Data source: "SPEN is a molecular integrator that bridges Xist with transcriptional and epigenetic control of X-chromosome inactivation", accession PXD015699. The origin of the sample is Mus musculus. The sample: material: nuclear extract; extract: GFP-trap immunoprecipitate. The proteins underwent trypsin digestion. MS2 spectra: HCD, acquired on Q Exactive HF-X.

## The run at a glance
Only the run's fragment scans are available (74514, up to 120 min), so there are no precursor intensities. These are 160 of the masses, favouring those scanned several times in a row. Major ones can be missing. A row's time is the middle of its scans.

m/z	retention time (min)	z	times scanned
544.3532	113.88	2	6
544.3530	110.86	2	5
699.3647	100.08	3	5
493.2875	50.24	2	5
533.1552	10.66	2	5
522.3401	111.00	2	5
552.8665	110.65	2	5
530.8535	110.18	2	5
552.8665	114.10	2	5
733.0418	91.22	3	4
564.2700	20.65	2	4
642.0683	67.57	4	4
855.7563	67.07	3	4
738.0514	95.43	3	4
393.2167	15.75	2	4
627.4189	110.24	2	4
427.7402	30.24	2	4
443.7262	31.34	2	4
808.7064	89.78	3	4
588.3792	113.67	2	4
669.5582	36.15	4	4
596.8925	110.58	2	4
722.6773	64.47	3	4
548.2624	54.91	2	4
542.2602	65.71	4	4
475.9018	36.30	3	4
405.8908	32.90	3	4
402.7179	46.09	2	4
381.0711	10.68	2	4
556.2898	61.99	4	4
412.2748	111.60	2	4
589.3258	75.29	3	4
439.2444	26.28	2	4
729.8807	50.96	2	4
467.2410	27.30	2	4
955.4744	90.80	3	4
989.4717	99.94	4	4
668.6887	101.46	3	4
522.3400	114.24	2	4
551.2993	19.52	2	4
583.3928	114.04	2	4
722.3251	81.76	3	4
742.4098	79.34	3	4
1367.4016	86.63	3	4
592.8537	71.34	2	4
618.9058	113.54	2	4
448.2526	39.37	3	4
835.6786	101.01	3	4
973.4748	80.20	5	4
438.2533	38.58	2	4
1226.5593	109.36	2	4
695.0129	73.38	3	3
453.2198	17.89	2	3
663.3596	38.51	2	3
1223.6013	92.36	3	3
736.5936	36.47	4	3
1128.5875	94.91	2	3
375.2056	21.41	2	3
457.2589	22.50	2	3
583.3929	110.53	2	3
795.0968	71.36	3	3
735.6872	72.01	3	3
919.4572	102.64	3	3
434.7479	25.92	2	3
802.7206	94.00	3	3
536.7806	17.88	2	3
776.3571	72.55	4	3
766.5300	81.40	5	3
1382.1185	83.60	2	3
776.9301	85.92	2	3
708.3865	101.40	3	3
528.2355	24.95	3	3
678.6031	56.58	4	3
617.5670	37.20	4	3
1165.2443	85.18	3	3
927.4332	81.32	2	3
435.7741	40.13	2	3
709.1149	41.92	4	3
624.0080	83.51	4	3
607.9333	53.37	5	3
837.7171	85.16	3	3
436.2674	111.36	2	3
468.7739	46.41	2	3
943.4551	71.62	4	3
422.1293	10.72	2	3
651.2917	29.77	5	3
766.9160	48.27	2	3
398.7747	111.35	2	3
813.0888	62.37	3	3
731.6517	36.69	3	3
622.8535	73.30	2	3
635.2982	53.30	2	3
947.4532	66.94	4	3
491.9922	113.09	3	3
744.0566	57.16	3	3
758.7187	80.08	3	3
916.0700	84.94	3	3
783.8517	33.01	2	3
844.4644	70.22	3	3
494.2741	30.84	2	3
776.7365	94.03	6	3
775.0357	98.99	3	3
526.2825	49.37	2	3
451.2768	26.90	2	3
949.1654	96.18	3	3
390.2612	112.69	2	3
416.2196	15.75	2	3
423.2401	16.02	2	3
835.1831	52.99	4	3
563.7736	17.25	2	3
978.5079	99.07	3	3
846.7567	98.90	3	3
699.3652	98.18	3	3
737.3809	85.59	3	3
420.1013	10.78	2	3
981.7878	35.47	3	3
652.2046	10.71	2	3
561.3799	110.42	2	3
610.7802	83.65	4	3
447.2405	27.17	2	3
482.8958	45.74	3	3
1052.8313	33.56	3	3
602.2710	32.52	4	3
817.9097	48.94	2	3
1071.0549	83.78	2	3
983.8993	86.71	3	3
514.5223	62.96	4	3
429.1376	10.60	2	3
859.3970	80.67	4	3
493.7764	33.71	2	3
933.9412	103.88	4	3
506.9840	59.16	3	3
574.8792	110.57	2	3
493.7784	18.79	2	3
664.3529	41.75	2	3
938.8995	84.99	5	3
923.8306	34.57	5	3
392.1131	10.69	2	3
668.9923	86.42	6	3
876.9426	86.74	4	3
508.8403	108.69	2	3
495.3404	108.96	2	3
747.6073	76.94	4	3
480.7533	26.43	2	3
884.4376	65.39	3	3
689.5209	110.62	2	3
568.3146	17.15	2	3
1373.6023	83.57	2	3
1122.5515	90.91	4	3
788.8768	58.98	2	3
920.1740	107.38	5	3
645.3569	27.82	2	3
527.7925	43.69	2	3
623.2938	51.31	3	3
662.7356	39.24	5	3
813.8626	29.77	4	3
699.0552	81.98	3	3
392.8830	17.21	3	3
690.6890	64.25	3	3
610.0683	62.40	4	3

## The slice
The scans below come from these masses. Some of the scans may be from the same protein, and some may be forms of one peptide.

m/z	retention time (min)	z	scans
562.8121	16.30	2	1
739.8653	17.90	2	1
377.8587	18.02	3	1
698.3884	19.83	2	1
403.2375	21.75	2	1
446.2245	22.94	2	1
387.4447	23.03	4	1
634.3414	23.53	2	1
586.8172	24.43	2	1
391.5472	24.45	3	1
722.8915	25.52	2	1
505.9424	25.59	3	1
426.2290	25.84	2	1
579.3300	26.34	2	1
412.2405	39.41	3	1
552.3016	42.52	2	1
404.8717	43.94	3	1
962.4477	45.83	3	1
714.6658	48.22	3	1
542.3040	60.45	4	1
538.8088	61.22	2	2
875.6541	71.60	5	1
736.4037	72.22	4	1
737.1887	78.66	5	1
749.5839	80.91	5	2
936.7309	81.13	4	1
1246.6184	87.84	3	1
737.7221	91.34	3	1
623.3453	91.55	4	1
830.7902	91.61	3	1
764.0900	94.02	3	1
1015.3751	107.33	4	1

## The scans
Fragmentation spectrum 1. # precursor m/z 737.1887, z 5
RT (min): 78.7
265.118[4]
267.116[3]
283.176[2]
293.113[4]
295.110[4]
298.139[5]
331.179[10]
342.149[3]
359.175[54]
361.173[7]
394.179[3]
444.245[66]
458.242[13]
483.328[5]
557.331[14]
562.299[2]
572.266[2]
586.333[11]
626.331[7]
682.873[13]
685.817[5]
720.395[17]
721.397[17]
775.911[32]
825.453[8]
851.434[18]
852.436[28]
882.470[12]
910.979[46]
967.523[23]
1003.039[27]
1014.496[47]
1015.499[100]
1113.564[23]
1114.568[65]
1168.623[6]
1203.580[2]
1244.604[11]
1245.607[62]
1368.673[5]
Labelled peaks: 562.299: y9^2 | 626.331: y10^2 | 682.873: y11^2 | 775.911: y12^2 | 825.453: y13^2 | 882.470: y14^2 | 910.979: y15^2 | 967.523: y16^2 | 1003.039: y17^2 | 1168.623: y20^2 | 483.328: b4
Sequences that fit:
1. ILKQPATQSDTYSMLALGNVWLQTLHQPTRDR, 90%
Source protein: RNA polymerase-associated protein CTR9 homolog (Ctr9, Q62018)
Further peaks fit a co-eluting peptide: NLMVYMYLPEAK (2+), giving 359.175: b3 | 444.245: y4 | 458.242: b4 | 557.331: y5 | 720.395: y6 | 851.434: y7 | 1014.496: y8 | 1113.564: y9 | 1244.604: y10

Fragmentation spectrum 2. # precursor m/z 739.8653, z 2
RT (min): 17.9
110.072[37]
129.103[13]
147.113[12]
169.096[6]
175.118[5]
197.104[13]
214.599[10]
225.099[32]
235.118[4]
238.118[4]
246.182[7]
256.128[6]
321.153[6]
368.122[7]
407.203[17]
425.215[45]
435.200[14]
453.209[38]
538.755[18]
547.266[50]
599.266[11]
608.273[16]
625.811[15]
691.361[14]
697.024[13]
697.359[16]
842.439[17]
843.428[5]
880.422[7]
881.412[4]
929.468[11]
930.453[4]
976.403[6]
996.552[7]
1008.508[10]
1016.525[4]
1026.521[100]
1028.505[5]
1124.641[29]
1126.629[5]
Labelled peaks: 147.113: y1 | 246.182: y2 | 842.439: y8 | 929.468: y9 | 1026.521: y10 | 625.811: y12^2 | 453.209: b4 | 129.103: y1-H2O | 1008.508: y10-H2O | 435.200: b4-H2O | 608.273: b12-H2O^2 | 425.215: a4 | 197.104: int. SH-CO | 225.099: int. SH | 235.118: int. HP | 110.072: immonium H
Sequences that fit:
1. IDSHPSPSHSSTVK, 90%
Source protein: THO complex subunit 2 (Thoc2, B1AZI6)

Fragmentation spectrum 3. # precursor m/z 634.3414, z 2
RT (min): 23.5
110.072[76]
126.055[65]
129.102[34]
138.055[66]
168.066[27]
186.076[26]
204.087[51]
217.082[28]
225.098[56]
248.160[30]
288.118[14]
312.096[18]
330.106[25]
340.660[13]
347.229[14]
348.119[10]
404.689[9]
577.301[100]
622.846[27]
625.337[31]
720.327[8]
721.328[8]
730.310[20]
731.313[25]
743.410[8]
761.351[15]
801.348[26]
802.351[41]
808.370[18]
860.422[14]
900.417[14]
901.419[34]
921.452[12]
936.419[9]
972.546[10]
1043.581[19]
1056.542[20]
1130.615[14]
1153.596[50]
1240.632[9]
Labelled peaks: 248.160: y2 | 347.229: y3 | 972.546: y10 | 1043.581: y11 | 1130.615: y12 | 225.098: b2 | 340.660: b8^2 | 808.370: b9 | 404.689: b9^2 | 921.452: b10 | 129.102: y1-H2O | 625.337: prec-H2O^2 | 110.072: immonium H
Sequences that fit:
1. HSAGGGNVQIVTK, 99%
Source protein: a variant or close relative of Microtubule-associated protein 2 (Map2, P20357)

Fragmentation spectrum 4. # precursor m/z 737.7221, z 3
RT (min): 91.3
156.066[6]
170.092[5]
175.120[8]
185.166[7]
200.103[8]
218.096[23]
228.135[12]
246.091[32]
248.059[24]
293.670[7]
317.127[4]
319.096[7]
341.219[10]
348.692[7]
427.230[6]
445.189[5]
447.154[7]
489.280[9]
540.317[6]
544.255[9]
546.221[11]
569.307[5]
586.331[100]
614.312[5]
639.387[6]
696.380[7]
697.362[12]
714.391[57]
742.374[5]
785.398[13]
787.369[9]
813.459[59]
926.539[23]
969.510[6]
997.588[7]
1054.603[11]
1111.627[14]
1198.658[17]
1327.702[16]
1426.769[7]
Labelled peaks: no ion series assigned
Sequences that fit: none found

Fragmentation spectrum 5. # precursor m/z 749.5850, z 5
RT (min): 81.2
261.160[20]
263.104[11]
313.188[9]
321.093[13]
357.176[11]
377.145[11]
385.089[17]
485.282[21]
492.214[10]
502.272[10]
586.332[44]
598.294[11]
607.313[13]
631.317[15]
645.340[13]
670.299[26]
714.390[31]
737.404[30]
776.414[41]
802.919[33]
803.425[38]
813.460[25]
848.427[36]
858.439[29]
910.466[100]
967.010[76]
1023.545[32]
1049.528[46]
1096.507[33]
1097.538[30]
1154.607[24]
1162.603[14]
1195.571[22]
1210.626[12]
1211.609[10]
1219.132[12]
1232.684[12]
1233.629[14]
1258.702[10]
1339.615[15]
Labelled peaks: 1258.702: y11 | 737.404: y13^2 | 802.919: y14^2 | 910.466: y16^2 | 607.313: y16^3 | 967.010: y17^2 | 1023.545: y18^2 | 1154.607: y20^2 | 1195.571: b10 | 598.294: b10^2 | 858.439: y15-NH3^2 | 261.160: int. FL | 263.104: int. DF | 313.188: int. QLA | 357.176: int. LQD | 803.425: y14^2 13C
Sequences that fit:
1. VIMLSHQEQELQDFLLSQMSQHQVHAVQQLAK, 90%
Source protein: Mediator of RNA polymerase II transcription subunit 17 (Med17, Q8VCD5)

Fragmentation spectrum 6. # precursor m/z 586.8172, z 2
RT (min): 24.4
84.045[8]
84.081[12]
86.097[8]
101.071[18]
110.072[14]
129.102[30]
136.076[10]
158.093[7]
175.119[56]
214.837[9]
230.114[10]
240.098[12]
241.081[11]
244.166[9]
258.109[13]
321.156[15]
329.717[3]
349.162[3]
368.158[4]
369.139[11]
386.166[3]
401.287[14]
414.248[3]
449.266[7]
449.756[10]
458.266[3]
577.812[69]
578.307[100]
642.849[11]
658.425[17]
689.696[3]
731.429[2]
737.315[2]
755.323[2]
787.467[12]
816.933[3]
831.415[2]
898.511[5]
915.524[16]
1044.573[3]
Labelled peaks: 175.119: y1 | 401.287: y3 | 658.425: y5 | 329.717: y5^2 | 787.467: y6 | 915.524: y7 | 458.266: y7^2 | 1044.573: y8 | 258.109: b2 | 386.166: b3 | 158.093: y1-NH3 | 449.266: y7-H2O^2 | 449.756: y7-NH3^2 | 240.098: b2-H2O | 241.081: b2-NH3 | 368.158: b3-H2O | 369.139: b3-NH3 | 755.323: b6-NH3 | 101.071: a1 | 230.114: a2 | 577.812: prec-H2O^2 | 578.307: prec-NH3^2 | 84.045: immonium E-H2O | 84.081: immonium K-NH3 | 86.097: immonium L/I
Sequences that fit:
1. QEQEKELLR, 99%
Source protein: RNA polymerase-associated protein CTR9 homolog (Ctr9, Q62018)

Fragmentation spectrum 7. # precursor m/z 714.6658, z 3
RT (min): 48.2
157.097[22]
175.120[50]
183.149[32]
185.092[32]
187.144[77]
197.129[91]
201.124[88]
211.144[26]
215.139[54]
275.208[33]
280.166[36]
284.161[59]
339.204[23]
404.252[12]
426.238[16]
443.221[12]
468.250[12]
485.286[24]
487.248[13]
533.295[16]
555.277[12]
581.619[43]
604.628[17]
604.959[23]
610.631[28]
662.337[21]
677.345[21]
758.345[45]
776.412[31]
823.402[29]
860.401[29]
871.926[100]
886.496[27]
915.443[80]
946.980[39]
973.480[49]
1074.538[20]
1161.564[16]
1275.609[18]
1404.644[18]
Labelled peaks: 275.208: y2 | 404.252: y3 | 533.295: y4 | 662.337: y5 | 215.139: b2 | 860.401: y7-H3PO4 | 973.480: y8-H3PO4 | 487.248: y8-H3PO4^2 | 1074.538: y9-H3PO4 | 1161.564: y10-H3PO4 | 1275.609: y11-H3PO4 | 1404.644: y12-H3PO4 | 823.402: y14-H3PO4^2 | 871.926: y15-H3PO4^2 | 915.443: y16-H3PO4^2 | 197.129: b2-H2O | 284.161: b3-H2O | 187.144: a2 | 157.097: int. SP-CO | 183.149: int. PL-CO | 185.092: int. SP | 211.144: int. PL | 339.204: int. PLQ | 426.238: int. SPLQ | 468.250: int. PLQE
Sequences that fit:
1. LTSPLQENSTLS[+79.9663]EEEEKK, 99%
Source protein: Transcription factor Ovo-like 2 (Ovol2, Q8CIV7)

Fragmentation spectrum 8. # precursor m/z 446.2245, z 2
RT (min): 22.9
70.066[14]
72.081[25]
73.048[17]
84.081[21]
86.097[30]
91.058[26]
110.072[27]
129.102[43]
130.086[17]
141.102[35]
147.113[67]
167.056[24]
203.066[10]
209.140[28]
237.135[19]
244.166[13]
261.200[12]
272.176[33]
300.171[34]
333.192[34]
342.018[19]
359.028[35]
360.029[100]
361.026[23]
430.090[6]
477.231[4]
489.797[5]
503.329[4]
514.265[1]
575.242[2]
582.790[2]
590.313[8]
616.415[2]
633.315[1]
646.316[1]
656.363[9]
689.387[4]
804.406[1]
Labelled peaks: 147.113: y1 | 477.231: y4 | 590.313: y5 | 689.387: y6 | 804.406: y7 | 203.066: b2 | 129.102: y1-H2O | 130.086: y1-NH3 | 72.081: immonium V | 84.081: immonium K-NH3 | 86.097: immonium L/I
Sequences that fit:
1. SDVLQDSK, 99%
Source protein: Mediator of RNA polymerase II transcription subunit 17 (Med17, Q8VCD5)

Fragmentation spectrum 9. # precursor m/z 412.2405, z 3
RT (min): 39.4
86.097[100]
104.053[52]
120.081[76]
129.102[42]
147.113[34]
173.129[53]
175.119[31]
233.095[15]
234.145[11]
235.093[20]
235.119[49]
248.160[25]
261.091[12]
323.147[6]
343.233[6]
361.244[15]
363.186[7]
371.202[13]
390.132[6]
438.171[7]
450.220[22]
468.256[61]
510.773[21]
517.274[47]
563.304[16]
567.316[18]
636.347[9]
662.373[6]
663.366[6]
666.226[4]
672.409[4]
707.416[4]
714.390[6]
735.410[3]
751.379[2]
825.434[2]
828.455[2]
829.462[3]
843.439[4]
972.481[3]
Labelled peaks: 147.113: y1 | 363.186: y3 | 450.220: y4 | 563.304: y5 | 662.373: y6 | 343.233: b3 | 672.409: b6 | 129.102: y1-H2O | 86.097: immonium L/I | 104.053: immonium M
Sequences that fit:
1. KLTMVVLSSEK, 99%
Source protein: THO complex subunit 2 (Thoc2, B1AZI6)
Further peaks fit a co-eluting peptide: MMEEFVPHSK (3+), giving 234.145: y2 | 371.202: y3 | 468.256: y4 | 714.390: y6 | 843.439: y7 | 972.481: y8

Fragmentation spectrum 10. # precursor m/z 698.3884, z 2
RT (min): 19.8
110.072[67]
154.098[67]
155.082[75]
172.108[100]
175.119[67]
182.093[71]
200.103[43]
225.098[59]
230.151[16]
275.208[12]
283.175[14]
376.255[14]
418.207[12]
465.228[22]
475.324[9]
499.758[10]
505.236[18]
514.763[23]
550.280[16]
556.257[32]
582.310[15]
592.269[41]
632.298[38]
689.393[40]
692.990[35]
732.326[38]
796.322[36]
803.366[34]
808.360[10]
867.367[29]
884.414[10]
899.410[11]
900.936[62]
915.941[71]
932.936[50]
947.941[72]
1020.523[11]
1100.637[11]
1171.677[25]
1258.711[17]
Compared with scan 3, the neutral mass is about 128.09 Da heavier. Recurring here: that scan's b2 and b9. Shifted by that mass: scan 3's y2 to 376.255 (y3 here), y3 to 475.324 (y4 here), y10 to 1100.637 (y11 here), y11 to 1171.677 (y12 here), y12 to 1258.711 (y13 here).
Labelled peaks: 275.208: y2 | 376.255: y3 | 475.324: y4 | 1100.637: y11 | 1171.677: y12 | 1258.711: y13 | 225.098: b2 | 808.360: b9 | 1020.523: b11 | 110.072: immonium H
Sequences that fit:
1. HSAGGGNVQIVTKK, 99%
Source protein: a variant or close relative of Microtubule-associated protein 2 (Map2, P20357)

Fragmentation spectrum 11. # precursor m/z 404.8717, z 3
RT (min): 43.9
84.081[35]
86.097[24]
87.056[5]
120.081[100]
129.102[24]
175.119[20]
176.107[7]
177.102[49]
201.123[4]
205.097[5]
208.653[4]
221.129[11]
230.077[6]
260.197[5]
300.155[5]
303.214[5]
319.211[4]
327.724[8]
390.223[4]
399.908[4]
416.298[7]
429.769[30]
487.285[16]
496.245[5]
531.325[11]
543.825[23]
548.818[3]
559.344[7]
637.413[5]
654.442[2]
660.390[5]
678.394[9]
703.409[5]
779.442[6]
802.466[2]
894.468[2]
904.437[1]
Labelled peaks: 175.119: y1 | 303.214: y2 | 416.298: y3 | 208.653: y3^2 | 531.325: y4 | 678.394: y5 | 779.442: y6 | 390.223: y6^2 | 894.468: y7 | 205.097: b2 | 496.245: y8-NH3^2 | 177.102: a2 | 230.077: int. ND | 84.081: immonium K-NH3 | 86.097: immonium L/I | 87.056: immonium N | 120.081: immonium F
Sequences that fit:
1. GFNDTFDLKR, 99%
Source protein: Transcription factor Ovo-like 2 (Ovol2, Q8CIV7) (or a close relative)

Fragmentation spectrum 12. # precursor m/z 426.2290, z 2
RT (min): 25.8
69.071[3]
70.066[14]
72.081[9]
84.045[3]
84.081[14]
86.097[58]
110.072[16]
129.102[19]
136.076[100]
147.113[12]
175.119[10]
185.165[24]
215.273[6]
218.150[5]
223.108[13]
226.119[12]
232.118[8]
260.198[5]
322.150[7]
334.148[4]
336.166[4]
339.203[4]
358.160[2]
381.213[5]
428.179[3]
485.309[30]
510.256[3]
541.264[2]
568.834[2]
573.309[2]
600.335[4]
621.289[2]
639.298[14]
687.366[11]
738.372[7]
Labelled peaks: 147.113: y1 | 218.150: y2 | 381.213: y3 | 510.256: y4 | 639.298: y5 | 738.372: y6 | 129.102: y1-H2O | 621.289: y5-H2O | 185.165: a2 | 358.160: int. VEE | 72.081: immonium V | 84.045: immonium E-H2O | 84.081: immonium K-NH3 | 86.097: immonium L/I | 136.076: immonium Y
Sequences that fit:
1. IVEEYAK, 99%
Source protein: Pre-mRNA-splicing factor SLU7 (Slu7, Q8BHJ9)

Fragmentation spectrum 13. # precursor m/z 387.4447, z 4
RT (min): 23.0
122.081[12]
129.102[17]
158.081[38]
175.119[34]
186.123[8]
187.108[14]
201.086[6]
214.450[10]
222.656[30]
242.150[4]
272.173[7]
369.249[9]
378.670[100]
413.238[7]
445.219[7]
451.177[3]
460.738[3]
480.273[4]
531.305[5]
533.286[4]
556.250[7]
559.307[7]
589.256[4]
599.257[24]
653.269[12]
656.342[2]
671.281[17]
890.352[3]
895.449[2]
Labelled peaks: no ion series assigned
Sequences that fit: unidentified

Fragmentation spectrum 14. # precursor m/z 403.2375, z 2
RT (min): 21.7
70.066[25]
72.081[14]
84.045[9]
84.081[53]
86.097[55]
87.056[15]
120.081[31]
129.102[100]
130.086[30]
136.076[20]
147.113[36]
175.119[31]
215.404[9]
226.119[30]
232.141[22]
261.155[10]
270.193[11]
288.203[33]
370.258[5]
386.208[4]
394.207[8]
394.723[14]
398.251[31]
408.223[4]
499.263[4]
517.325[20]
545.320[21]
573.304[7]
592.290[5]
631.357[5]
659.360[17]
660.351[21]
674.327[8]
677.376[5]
Labelled peaks: 147.113: y1 | 261.155: y2 | 408.223: y3 | 398.251: b4 | 545.320: b5 | 659.360: b6 | 129.102: y1-H2O | 130.086: y1-NH3 | 370.258: a4 | 517.325: a5 | 394.723: prec-NH3^2 | 84.081: immonium K-NH3 | 86.097: immonium L/I | 87.056: immonium N | 120.081: immonium F
Sequences that fit:
1. ARLGFNK, 30%
Source protein: G protein-coupled receptor kinase 4 (Grk4, O70291), if the peptide is right

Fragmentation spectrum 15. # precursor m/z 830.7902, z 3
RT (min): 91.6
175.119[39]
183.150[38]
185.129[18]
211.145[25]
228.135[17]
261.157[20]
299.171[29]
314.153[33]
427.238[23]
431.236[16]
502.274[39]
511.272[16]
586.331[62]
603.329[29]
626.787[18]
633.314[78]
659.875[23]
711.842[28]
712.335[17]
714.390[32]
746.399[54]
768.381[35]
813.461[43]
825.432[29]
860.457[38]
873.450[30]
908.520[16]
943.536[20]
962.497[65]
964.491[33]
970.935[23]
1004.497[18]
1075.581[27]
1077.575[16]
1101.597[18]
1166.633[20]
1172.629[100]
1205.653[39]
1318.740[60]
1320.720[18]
Labelled peaks: 175.119: y1 | 431.236: y3 | 502.274: y4 | 633.314: y5 | 746.399: y6 | 962.497: y8 | 1075.581: y9 | 1172.629: y10 | 511.272: b9^2 | 1205.653: b11 | 603.329: b11^2 | 1318.740: b12 | 659.875: b12^2 | 1004.497: b9-NH3 | 183.150: int. LP-CO | 185.129: int. AL | 211.145: int. LP | 314.153: int. PLC | 427.238: int. LPLC
Sequences that fit:
1. LKDALLDHDLALPLCLLMAQQR, 90%
Source protein: THO complex subunit 2 (Thoc2, B1AZI6)

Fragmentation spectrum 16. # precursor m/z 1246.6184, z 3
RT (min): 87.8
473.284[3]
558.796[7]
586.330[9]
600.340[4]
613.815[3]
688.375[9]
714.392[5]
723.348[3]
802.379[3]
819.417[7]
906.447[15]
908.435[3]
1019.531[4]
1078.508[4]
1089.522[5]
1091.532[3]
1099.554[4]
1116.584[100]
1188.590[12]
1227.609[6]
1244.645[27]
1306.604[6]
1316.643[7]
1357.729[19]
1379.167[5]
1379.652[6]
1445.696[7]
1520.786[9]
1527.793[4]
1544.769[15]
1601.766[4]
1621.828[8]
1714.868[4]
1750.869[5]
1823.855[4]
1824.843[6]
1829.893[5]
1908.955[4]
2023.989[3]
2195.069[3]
Labelled peaks: 473.284: y4 | 688.375: y6 | 819.417: y7 | 906.447: y8 | 1019.531: y9 | 1116.584: y10 | 558.796: y10^2 | 1244.645: y11 | 1357.729: y12 | 1520.786: y13 | 1621.828: y14 | 1750.869: y15 | 1908.955: y17 | 2023.989: y18 | 1089.522: b10 | 1188.590: b11 | 1316.643: b12 | 1445.696: b13 | 723.348: b13^2 | 1544.769: b14 | 1601.766: b15 | 1714.868: b16 | 1829.893: b17 | 802.379: y7-NH3 | 1099.554: y10-NH3 | 1227.609: y11-NH3 | 613.815: y11-H2O^2
Sequences that fit:
1. ISIESACEKQVQEVGLDGTETYLQPLSMSQNLAR, 99%
Source protein: Mediator of RNA polymerase II transcription subunit 17 (Med17, Q8VCD5)

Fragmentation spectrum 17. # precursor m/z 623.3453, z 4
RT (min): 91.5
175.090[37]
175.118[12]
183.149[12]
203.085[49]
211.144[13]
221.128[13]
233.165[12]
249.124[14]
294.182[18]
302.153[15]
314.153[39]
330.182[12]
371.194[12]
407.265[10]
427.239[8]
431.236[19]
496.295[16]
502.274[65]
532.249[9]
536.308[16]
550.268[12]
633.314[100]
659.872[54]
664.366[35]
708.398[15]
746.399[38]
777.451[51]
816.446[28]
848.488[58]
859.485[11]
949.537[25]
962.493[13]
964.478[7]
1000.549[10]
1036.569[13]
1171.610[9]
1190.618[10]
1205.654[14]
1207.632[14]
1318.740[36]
The same neutral mass as scan 15, in a different charge state and at about the same time. Recurring here: scan 15's b12, b12^2, y1, y3, y4, y5, y6 and y8.
Labelled peaks: 175.118: y1 | 431.236: y3 | 502.274: y4 | 633.314: y5 | 746.399: y6 | 859.485: y7 | 962.493: y8 | 1205.654: b11 | 1318.740: b12 | 659.872: b12^2 | 708.398: b13^2 | 816.446: b15^2 | 175.090: int. MA-CO | 183.149: int. LP-CO | 203.085: int. MA | 211.144: int. LP | 314.153: int. PLC | 427.239: int. LPLC
Sequences that fit:
1. LKDALLDHDLALPLCLLMAQQR, 90%
Source protein: THO complex subunit 2 (Thoc2, B1AZI6)

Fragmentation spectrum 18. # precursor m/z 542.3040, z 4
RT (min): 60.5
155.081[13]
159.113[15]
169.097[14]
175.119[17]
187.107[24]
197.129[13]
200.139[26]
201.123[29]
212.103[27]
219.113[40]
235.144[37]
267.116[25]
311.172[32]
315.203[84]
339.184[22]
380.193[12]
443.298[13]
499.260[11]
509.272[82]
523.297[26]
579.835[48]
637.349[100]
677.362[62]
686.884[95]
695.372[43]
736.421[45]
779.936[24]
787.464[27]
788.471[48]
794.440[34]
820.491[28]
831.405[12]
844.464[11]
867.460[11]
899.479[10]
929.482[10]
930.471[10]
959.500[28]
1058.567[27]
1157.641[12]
Labelled peaks: 315.203: y3 | 443.298: y4 | 523.297: y9^2 | 579.835: y10^2 | 637.349: y11^2 | 686.884: y12^2 | 736.421: y13^2 | 779.936: y14^2 | 197.129: b2 | 509.272: b5 | 695.372: b7 | 794.440: b8 | 200.139: y2-H2O | 201.123: y2-NH3 | 677.362: b7-H2O | 159.113: int. VS-CO | 169.097: int. PA | 187.107: int. VS | 212.103: int. PN | 311.172: int. PNV
Sequences that fit:
1. VPTPNVSVVDLTCRLEKPAK, 95%
Source protein: Glyceraldehyde-3-phosphate dehydrogenase (Gapdh, P16858)

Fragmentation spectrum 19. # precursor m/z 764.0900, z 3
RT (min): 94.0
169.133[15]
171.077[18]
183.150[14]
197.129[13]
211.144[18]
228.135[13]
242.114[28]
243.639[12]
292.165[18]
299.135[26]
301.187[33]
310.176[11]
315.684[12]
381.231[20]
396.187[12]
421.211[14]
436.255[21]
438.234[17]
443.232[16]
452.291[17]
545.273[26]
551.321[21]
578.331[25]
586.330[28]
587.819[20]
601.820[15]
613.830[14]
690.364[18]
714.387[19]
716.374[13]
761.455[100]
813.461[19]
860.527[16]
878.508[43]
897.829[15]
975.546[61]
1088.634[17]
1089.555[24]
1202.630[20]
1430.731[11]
Labelled peaks: 310.176: y2 | 438.234: y3 | 551.321: y4 | 761.455: y6 | 381.231: y6^2 | 860.527: y7 | 975.546: y8 | 1088.634: y9 | 1089.555: b9 | 545.273: b9^2 | 1202.630: b10 | 601.820: b10^2 | 1430.731: b12 | 292.165: y2-H2O | 421.211: y3-NH3 | 714.387: y12-NH3^2 | 169.133: int. VP-CO | 183.150: int. PL-CO | 197.129: int. VP | 211.144: int. PL | 228.135: int. NL
Sequences that fit:
1. FGPFQRLENLIDVPLIQYK, 90%
Source protein: Transcription elongation factor, mitochondrial (Tefm, Q5SSK3)

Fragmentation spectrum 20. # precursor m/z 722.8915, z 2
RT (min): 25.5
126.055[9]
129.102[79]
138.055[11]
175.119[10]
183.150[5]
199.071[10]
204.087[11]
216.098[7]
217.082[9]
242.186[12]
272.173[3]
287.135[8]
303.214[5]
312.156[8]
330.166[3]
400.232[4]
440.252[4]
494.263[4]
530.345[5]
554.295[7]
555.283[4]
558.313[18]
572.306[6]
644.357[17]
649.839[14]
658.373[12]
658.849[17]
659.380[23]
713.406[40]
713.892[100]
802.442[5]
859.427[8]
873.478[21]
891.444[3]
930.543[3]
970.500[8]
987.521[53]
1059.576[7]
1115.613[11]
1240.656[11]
Labelled peaks: 303.214: y2 | 530.345: y4 | 659.380: y5 | 873.478: y7 | 987.521: y8 | 494.263: y8^2 | 1115.613: y9 | 558.313: y9^2 | 658.373: y11^2 | 217.082: b2 | 330.166: b3 | 572.306: b5 | 649.839: b11^2 | 129.102: y1-H2O | 970.500: y8-NH3 | 199.071: b2-H2O | 312.156: b3-H2O | 440.252: b4-H2O | 554.295: b5-H2O | 555.283: b5-NH3 | 713.892: prec-H2O^2 | 242.186: int. LK
Sequences that fit:
1. ESLKNVDENIRK, 99%
Source protein: Pinin (Pnn, O35691)

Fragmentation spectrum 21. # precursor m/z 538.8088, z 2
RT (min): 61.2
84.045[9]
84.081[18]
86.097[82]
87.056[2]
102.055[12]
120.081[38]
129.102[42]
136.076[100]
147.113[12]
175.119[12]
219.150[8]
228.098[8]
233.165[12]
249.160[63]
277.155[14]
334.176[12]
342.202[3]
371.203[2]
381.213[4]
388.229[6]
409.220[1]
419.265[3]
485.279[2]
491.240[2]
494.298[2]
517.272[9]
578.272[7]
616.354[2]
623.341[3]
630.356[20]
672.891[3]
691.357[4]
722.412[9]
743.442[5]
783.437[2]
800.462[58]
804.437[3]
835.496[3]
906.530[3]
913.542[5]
Labelled peaks: 175.119: y1 | 388.229: y3 | 517.272: y4 | 630.356: y5 | 743.442: y6 | 800.462: y7 | 913.542: y8 | 277.155: b2 | 334.176: b3 | 371.203: y3-NH3 | 783.437: y7-NH3 | 249.160: a2 | 84.045: immonium E-H2O | 86.097: immonium L/I | 87.056: immonium N | 102.055: immonium E | 136.076: immonium Y
Sequences that fit:
1. YLGLLENVR, 99%
Source protein: Unconventional myosin-Ib (Myo1b, P46735) (or a close relative)

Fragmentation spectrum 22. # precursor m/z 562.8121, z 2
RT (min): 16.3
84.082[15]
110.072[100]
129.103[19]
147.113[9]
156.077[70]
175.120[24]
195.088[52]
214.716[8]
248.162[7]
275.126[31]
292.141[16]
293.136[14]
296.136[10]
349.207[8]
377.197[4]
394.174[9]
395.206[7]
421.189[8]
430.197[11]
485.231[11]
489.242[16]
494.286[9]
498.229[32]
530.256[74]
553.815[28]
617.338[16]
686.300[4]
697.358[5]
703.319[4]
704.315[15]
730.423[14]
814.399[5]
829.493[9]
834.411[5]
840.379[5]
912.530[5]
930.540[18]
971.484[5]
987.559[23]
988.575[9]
Labelled peaks: 175.120: y1 | 489.242: y4 | 617.338: y5 | 730.423: y6 | 829.493: y7 | 930.540: y8 | 987.559: y9 | 494.286: y9^2 | 195.088: b2 | 296.136: b3 | 395.206: b4 | 912.530: y8-H2O | 377.197: b4-H2O | 84.082: immonium K-NH3 | 110.072: immonium H
Sequences that fit:
1. HGTVIKGQER, 99%
Source protein: Pre-mRNA-splicing factor SLU7 (Slu7, Q8BHJ9)

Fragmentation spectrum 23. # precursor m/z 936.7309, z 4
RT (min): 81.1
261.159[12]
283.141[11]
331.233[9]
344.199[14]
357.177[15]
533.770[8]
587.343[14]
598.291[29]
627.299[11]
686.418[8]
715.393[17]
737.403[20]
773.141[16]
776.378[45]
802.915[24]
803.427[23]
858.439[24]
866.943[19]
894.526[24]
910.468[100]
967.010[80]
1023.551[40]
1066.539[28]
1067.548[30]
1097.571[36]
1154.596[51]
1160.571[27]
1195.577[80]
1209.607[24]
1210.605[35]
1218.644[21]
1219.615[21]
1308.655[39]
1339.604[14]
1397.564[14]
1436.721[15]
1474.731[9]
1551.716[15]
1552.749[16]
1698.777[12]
Same neutral mass as scan 5, in a different charge state and at about the same time. Recurring here: scan 5's b10, b10^2, y13^2, y14^2, y16^2, y17^2, y18^2 and y20^2.
Labelled peaks: 331.233: y3 | 587.343: y5 | 686.418: y6 | 894.526: y8 | 737.403: y13^2 | 802.915: y14^2 | 866.943: y15^2 | 910.468: y16^2 | 967.010: y17^2 | 1023.551: y18^2 | 1154.596: y20^2 | 1218.644: y21^2 | 1067.548: y27^3 | 344.199: b3 | 1066.539: b9 | 533.770: b9^2 | 1195.577: b10 | 598.291: b10^2 | 1308.655: b11 | 1436.721: b12 | 776.378: b13^2 | 858.439: y15-NH3^2 | 1209.607: y21-H2O^2 | 261.159: int. FL | 357.177: int. LQD
Sequences that fit:
1. VIMLSHQEQELQDFLLSQMSQHQVHAVQQLAK, 99%
Source protein: Mediator of RNA polymerase II transcription subunit 17 (Med17, Q8VCD5)

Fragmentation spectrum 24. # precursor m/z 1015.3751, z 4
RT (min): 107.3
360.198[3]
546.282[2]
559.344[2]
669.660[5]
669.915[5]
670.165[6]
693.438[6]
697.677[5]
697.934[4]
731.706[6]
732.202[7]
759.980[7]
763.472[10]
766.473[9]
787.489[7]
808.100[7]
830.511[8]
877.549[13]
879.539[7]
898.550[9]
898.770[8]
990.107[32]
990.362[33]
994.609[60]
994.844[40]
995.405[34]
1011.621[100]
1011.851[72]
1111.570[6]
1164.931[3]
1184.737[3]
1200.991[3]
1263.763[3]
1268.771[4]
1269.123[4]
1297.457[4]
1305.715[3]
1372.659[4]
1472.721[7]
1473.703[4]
Labelled peaks: no ion series assigned
Sequences that fit: unknown

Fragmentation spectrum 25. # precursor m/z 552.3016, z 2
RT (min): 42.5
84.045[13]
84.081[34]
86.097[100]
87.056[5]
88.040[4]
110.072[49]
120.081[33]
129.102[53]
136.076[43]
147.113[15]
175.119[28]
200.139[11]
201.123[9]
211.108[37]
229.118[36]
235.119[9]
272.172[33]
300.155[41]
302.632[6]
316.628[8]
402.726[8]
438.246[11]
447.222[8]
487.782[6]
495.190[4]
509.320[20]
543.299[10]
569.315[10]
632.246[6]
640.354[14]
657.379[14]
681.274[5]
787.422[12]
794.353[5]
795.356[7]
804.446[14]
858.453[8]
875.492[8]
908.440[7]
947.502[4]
Labelled peaks: 175.119: y1 | 272.172: y2 | 657.379: y6 | 804.446: y7 | 402.726: y7^2 | 875.492: y8 | 438.246: y8^2 | 487.782: y9^2 | 229.118: b2 | 300.155: b3 | 447.222: b4 | 569.315: y5-NH3 | 640.354: y6-NH3 | 787.422: y7-NH3 | 858.453: y8-NH3 | 211.108: b2-H2O | 201.123: a2 | 543.299: prec-H2O^2 | 120.081: immonium F
Sequences that fit:
1. [+42.0106]-SVAFASARPR, 99%
Source protein: Calcium-responsive transactivator (Ss18l1, Q8BW22)

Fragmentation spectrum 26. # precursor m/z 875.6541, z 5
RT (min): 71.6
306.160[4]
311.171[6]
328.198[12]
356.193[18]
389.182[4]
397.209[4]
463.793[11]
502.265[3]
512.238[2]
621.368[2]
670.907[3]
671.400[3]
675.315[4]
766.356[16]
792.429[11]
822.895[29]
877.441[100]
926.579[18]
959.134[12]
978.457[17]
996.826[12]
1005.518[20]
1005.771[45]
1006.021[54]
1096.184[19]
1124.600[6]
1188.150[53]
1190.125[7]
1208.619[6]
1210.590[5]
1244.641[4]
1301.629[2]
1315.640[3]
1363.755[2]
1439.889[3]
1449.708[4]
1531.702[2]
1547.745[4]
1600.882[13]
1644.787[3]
Labelled peaks: 926.579: y8 | 463.793: y8^2 | 1600.882: y13 | 1188.150: y20^2 | 792.429: y20^3 | 356.193: b4 | 978.457: b10-H2O | 328.198: a4 | 389.182: int. PQY | 397.209: int. PAEV | 502.265: int. IPQY | 512.238: int. PAEVD | 675.315: int. PWYID
Sequences that fit:
1. LGNAPAEVDEEGKDINPHIPQYISSVPWYIDPSKRPTLK, 60%
Source protein: Pre-mRNA-splicing factor SLU7 (Slu7, Q8BHJ9), if the peptide is right

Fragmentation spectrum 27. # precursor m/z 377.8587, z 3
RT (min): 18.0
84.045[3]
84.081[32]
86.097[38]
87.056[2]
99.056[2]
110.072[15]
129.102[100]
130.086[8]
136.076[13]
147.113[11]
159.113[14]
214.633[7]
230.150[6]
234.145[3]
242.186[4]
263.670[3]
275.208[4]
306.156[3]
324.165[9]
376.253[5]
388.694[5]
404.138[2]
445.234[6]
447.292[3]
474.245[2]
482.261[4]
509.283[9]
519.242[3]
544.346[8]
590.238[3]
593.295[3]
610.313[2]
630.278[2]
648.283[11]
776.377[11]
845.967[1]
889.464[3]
Labelled peaks: 147.113: y1 | 776.377: y6 | 388.694: y6^2 | 889.464: y7 | 445.234: y7^2 | 129.102: y1-H2O | 130.086: y1-NH3 | 84.045: immonium E-H2O | 84.081: immonium K-NH3 | 86.097: immonium L/I | 87.056: immonium N
Sequences that fit:
1. GNALEEKENK, 75%
Source protein: Tumor necrosis factor ligand superfamily member 13B (Tnfsf13b, Q9WU72), if the peptide is right
Further peaks fit a co-eluting peptide: SVHYCPATKK (3+), giving 275.208: y2 | 324.165: b3 | 376.253: y3 | 447.292: y4 | 544.346: y5 | 590.238: b5

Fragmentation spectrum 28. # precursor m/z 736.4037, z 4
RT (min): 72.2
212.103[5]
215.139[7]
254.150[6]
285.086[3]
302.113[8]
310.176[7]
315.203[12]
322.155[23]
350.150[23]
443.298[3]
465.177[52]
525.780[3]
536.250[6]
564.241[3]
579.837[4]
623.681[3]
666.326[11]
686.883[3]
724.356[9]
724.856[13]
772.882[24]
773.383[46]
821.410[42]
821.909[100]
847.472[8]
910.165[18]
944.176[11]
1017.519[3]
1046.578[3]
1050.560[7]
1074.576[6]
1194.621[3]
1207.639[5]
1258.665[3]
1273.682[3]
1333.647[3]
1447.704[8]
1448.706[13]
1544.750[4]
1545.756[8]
Compared with scan 18, this peptide measures about 776.40 Da heavier. Recurring here: that scan's y3, y4, y10^2 and y12^2.
Labelled peaks: 315.203: y3 | 443.298: y4 | 579.837: y10^2 | 1273.682: y11 | 686.883: y12^2 | 623.681: y17^3 | 847.472: y23^3 | 910.165: y25^3 | 215.139: b2 | 1074.576: b10 | 254.150: b3-H2O | 1046.578: a10
Sequences that fit:
1. LTGMAFRVPTPNVSVVDLTCRLEKPAK, 90%
Source protein: Glyceraldehyde-3-phosphate dehydrogenase (Gapdh, P16858)
Further peaks fit a co-eluting peptide: YWDVPPPGFEHITPMQYK (3+), giving 310.176: y2 | 350.150: b2 | 465.177: b3 | 564.241: b4 | 666.326: y5 | 1017.519: y8 | 1447.704: y12 | 1544.750: y13

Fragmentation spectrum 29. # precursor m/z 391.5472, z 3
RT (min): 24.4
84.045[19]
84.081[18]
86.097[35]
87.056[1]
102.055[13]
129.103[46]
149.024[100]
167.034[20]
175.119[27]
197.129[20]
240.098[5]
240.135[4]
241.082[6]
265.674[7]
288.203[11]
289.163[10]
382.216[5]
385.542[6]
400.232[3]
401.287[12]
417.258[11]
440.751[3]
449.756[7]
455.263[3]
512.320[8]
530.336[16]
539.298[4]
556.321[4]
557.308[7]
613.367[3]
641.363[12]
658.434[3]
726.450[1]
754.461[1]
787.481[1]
Same neutral mass as scan 6, at another charge and at about the same time. Shared peaks include that scan's y1, y3, y5 and y6.
Labelled peaks: 175.119: y1 | 288.203: y2 | 401.287: y3 | 530.336: y4 | 265.674: y4^2 | 658.434: y5 | 787.481: y6 | 512.320: y4-H2O | 449.756: y7-NH3^2 | 240.098: b2-H2O | 241.082: b2-NH3 | 385.542: prec-H2O^3 | 84.045: immonium E-H2O | 84.081: immonium K-NH3 | 86.097: immonium L/I | 102.055: immonium E
Sequences that fit:
1. QEQEKELLR, 99%
Source protein: RNA polymerase-associated protein CTR9 homolog (Ctr9, Q62018)

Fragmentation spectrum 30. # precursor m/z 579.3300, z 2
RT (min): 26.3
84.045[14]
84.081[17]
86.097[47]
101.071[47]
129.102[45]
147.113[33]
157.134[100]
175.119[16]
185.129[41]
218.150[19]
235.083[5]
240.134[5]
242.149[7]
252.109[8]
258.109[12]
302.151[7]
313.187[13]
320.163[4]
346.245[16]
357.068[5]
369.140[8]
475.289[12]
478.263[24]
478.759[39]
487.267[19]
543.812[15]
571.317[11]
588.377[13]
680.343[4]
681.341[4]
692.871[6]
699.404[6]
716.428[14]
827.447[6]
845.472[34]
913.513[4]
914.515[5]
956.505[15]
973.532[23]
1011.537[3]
Labelled peaks: 147.113: y1 | 218.150: y2 | 346.245: y3 | 475.289: y4 | 588.377: y5 | 716.428: y6 | 845.472: y7 | 973.532: y8 | 487.267: y8^2 | 543.812: y9^2 | 185.129: b2 | 313.187: b3 | 129.102: y1-H2O | 699.404: y6-NH3 | 956.505: y8-NH3 | 478.263: y8-H2O^2 | 478.759: y8-NH3^2 | 157.134: a2 | 242.149: int. LQ | 258.109: int. QE | 84.045: immonium E-H2O | 84.081: immonium K-NH3 | 86.097: immonium L/I | 101.071: immonium Q
Sequences that fit:
1. ALQEQLEKAK, 99%
Source protein: Pinin (Pnn, O35691)

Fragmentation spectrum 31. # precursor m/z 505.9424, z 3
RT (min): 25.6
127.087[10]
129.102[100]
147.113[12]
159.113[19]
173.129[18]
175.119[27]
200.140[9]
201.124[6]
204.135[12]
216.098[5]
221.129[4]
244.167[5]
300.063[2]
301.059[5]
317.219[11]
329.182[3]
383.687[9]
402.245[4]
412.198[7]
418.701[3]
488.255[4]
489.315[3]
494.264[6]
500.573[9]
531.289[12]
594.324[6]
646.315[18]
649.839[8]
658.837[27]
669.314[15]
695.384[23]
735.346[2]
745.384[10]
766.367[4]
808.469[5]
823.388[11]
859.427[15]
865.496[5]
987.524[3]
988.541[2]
Labelled peaks: 175.119: y1 | 402.245: y3 | 531.289: y4 | 646.315: y5 | 745.384: y6 | 859.427: y7 | 987.524: y8 | 494.264: y8^2 | 594.324: y10^2 | 200.140: b2 | 329.182: b3 | 649.839: y11-H2O^2
Sequences that fit:
1. AKESLKNVDENIR, 99%
Source protein: Pinin (Pnn, O35691)

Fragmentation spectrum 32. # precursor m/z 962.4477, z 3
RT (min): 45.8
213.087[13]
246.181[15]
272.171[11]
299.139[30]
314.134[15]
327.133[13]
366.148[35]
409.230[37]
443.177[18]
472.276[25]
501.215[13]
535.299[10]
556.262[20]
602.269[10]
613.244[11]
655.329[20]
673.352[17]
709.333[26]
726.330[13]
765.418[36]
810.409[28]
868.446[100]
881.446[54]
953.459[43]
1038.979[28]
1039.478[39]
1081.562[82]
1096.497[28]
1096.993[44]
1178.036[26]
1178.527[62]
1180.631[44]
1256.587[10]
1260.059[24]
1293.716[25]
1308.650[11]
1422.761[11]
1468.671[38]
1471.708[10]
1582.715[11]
Labelled peaks: 535.299: y4 | 1256.587: y11 | 1468.671: y13 | 1582.715: y14 | 602.269: b5 | 709.333: b13^2 | 726.330: y13-NH3^2
Sequences that fit:
1. AMRENPYANAGKNPDEVSYAGDNFVR, 60%
Source protein: Pre-mRNA-splicing factor SLU7 (Slu7, Q8BHJ9), if the peptide is right

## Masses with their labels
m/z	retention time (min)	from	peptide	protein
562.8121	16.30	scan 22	HGTVIKGQER	Slu7
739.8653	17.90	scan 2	IDSHPSPSHSSTVK	Thoc2
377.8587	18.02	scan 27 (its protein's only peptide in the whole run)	GNALEEKENK (uncertain)	Tnfsf13b, if the peptide is right (rests on one peptide)
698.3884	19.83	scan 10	HSAGGGNVQIVTKK	a variant or close relative of Map2
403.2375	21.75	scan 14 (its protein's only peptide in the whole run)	ARLGFNK (only a guess)	Grk4, if the peptide is right (rests on one peptide)
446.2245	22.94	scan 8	SDVLQDSK	Med17
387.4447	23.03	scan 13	no label	-
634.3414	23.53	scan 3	HSAGGGNVQIVTK	a variant or close relative of Map2
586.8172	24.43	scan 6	QEQEKELLR	Ctr9
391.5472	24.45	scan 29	QEQEKELLR	Ctr9
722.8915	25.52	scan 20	ESLKNVDENIRK	Pnn
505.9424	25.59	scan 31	AKESLKNVDENIR	Pnn
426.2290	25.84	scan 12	IVEEYAK	Slu7
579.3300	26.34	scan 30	ALQEQLEKAK	Pnn
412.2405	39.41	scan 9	KLTMVVLSSEK	Thoc2
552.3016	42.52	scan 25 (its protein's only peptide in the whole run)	[+42.0106]-SVAFASARPR	Ss18l1 (rests on one peptide)
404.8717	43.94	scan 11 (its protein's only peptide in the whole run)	GFNDTFDLKR	Ovol2 (or a close relative) (rests on one peptide)
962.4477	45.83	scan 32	AMRENPYANAGKNPDEVSYAGDNFVR (uncertain)	Slu7, if the peptide is right
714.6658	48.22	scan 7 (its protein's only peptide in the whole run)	LTSPLQENSTLS[+79.9663]EEEEKK	Ovol2 (rests on one peptide)
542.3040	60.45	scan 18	VPTPNVSVVDLTCRLEKPAK	Gapdh
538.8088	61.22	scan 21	YLGLLENVR	Myo1b (or a close relative)
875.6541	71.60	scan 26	LGNAPAEVDEEGKDINPHIPQYISSVPWYIDPSKRPTLK (uncertain)	Slu7, if the peptide is right
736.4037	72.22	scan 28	LTGMAFRVPTPNVSVVDLTCRLEKPAK	Gapdh
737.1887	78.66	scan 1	ILKQPATQSDTYSMLALGNVWLQTLHQPTRDR	Ctr9
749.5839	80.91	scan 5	VIMLSHQEQELQDFLLSQMSQHQVHAVQQLAK	Med17
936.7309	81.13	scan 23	VIMLSHQEQELQDFLLSQMSQHQVHAVQQLAK	Med17
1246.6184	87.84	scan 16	ISIESACEKQVQEVGLDGTETYLQPLSMSQNLAR	Med17
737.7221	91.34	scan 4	no label	-
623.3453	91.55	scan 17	LKDALLDHDLALPLCLLMAQQR	Thoc2
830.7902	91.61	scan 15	LKDALLDHDLALPLCLLMAQQR	Thoc2
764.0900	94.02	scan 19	FGPFQRLENLIDVPLIQYK	Tefm
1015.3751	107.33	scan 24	no label	-

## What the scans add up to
- Scans 1, 6 and 29: 2 peptides of RNA polymerase-associated protein CTR9 homolog (Ctr9, Q62018). These scans cover residues 591-622 and 845-853 of its 1173 residues.
- Scans 2, 9, 15 and 17: 3 peptides of THO complex subunit 2 (Thoc2, B1AZI6). These scans cover residues 312-322, 729-750 and 1412-1425 of its 1594 residues.
- Scans 3 and 10: 2 peptides of Microtubule-associated protein 2 (Map2, P20357) or of its close relatives.
- Scans 5, 8, 16 and 23: 3 peptides of Mediator of RNA polymerase II transcription subunit 17 (Med17, Q8VCD5). These scans cover residues 9-42, 509-540 and 605-612 of its 649 residues.
- Scans 7 and 11: 2 peptides of Transcription factor Ovo-like 2 (Ovol2, Q8CIV7). These scans cover residues 154-163 and 257-274 of its 274 residues. 1 of the peptides could also come from a close relative.
- Scans 12 and 22: 2 peptides of Pre-mRNA-splicing factor SLU7 (Slu7, Q8BHJ9). These scans cover residues 181-187 and 403-412 of its 585 residues. Scans 26 and 32 may belong here too.
- Scans 18 and 28: 2 peptides of Glyceraldehyde-3-phosphate dehydrogenase (Gapdh, P16858). These scans cover residues 226-252 of its 333 residues.
- Scans 20, 30 and 31: 3 peptides of Pinin (Pnn, O35691). These scans cover residues 7-28 of its 725 residues.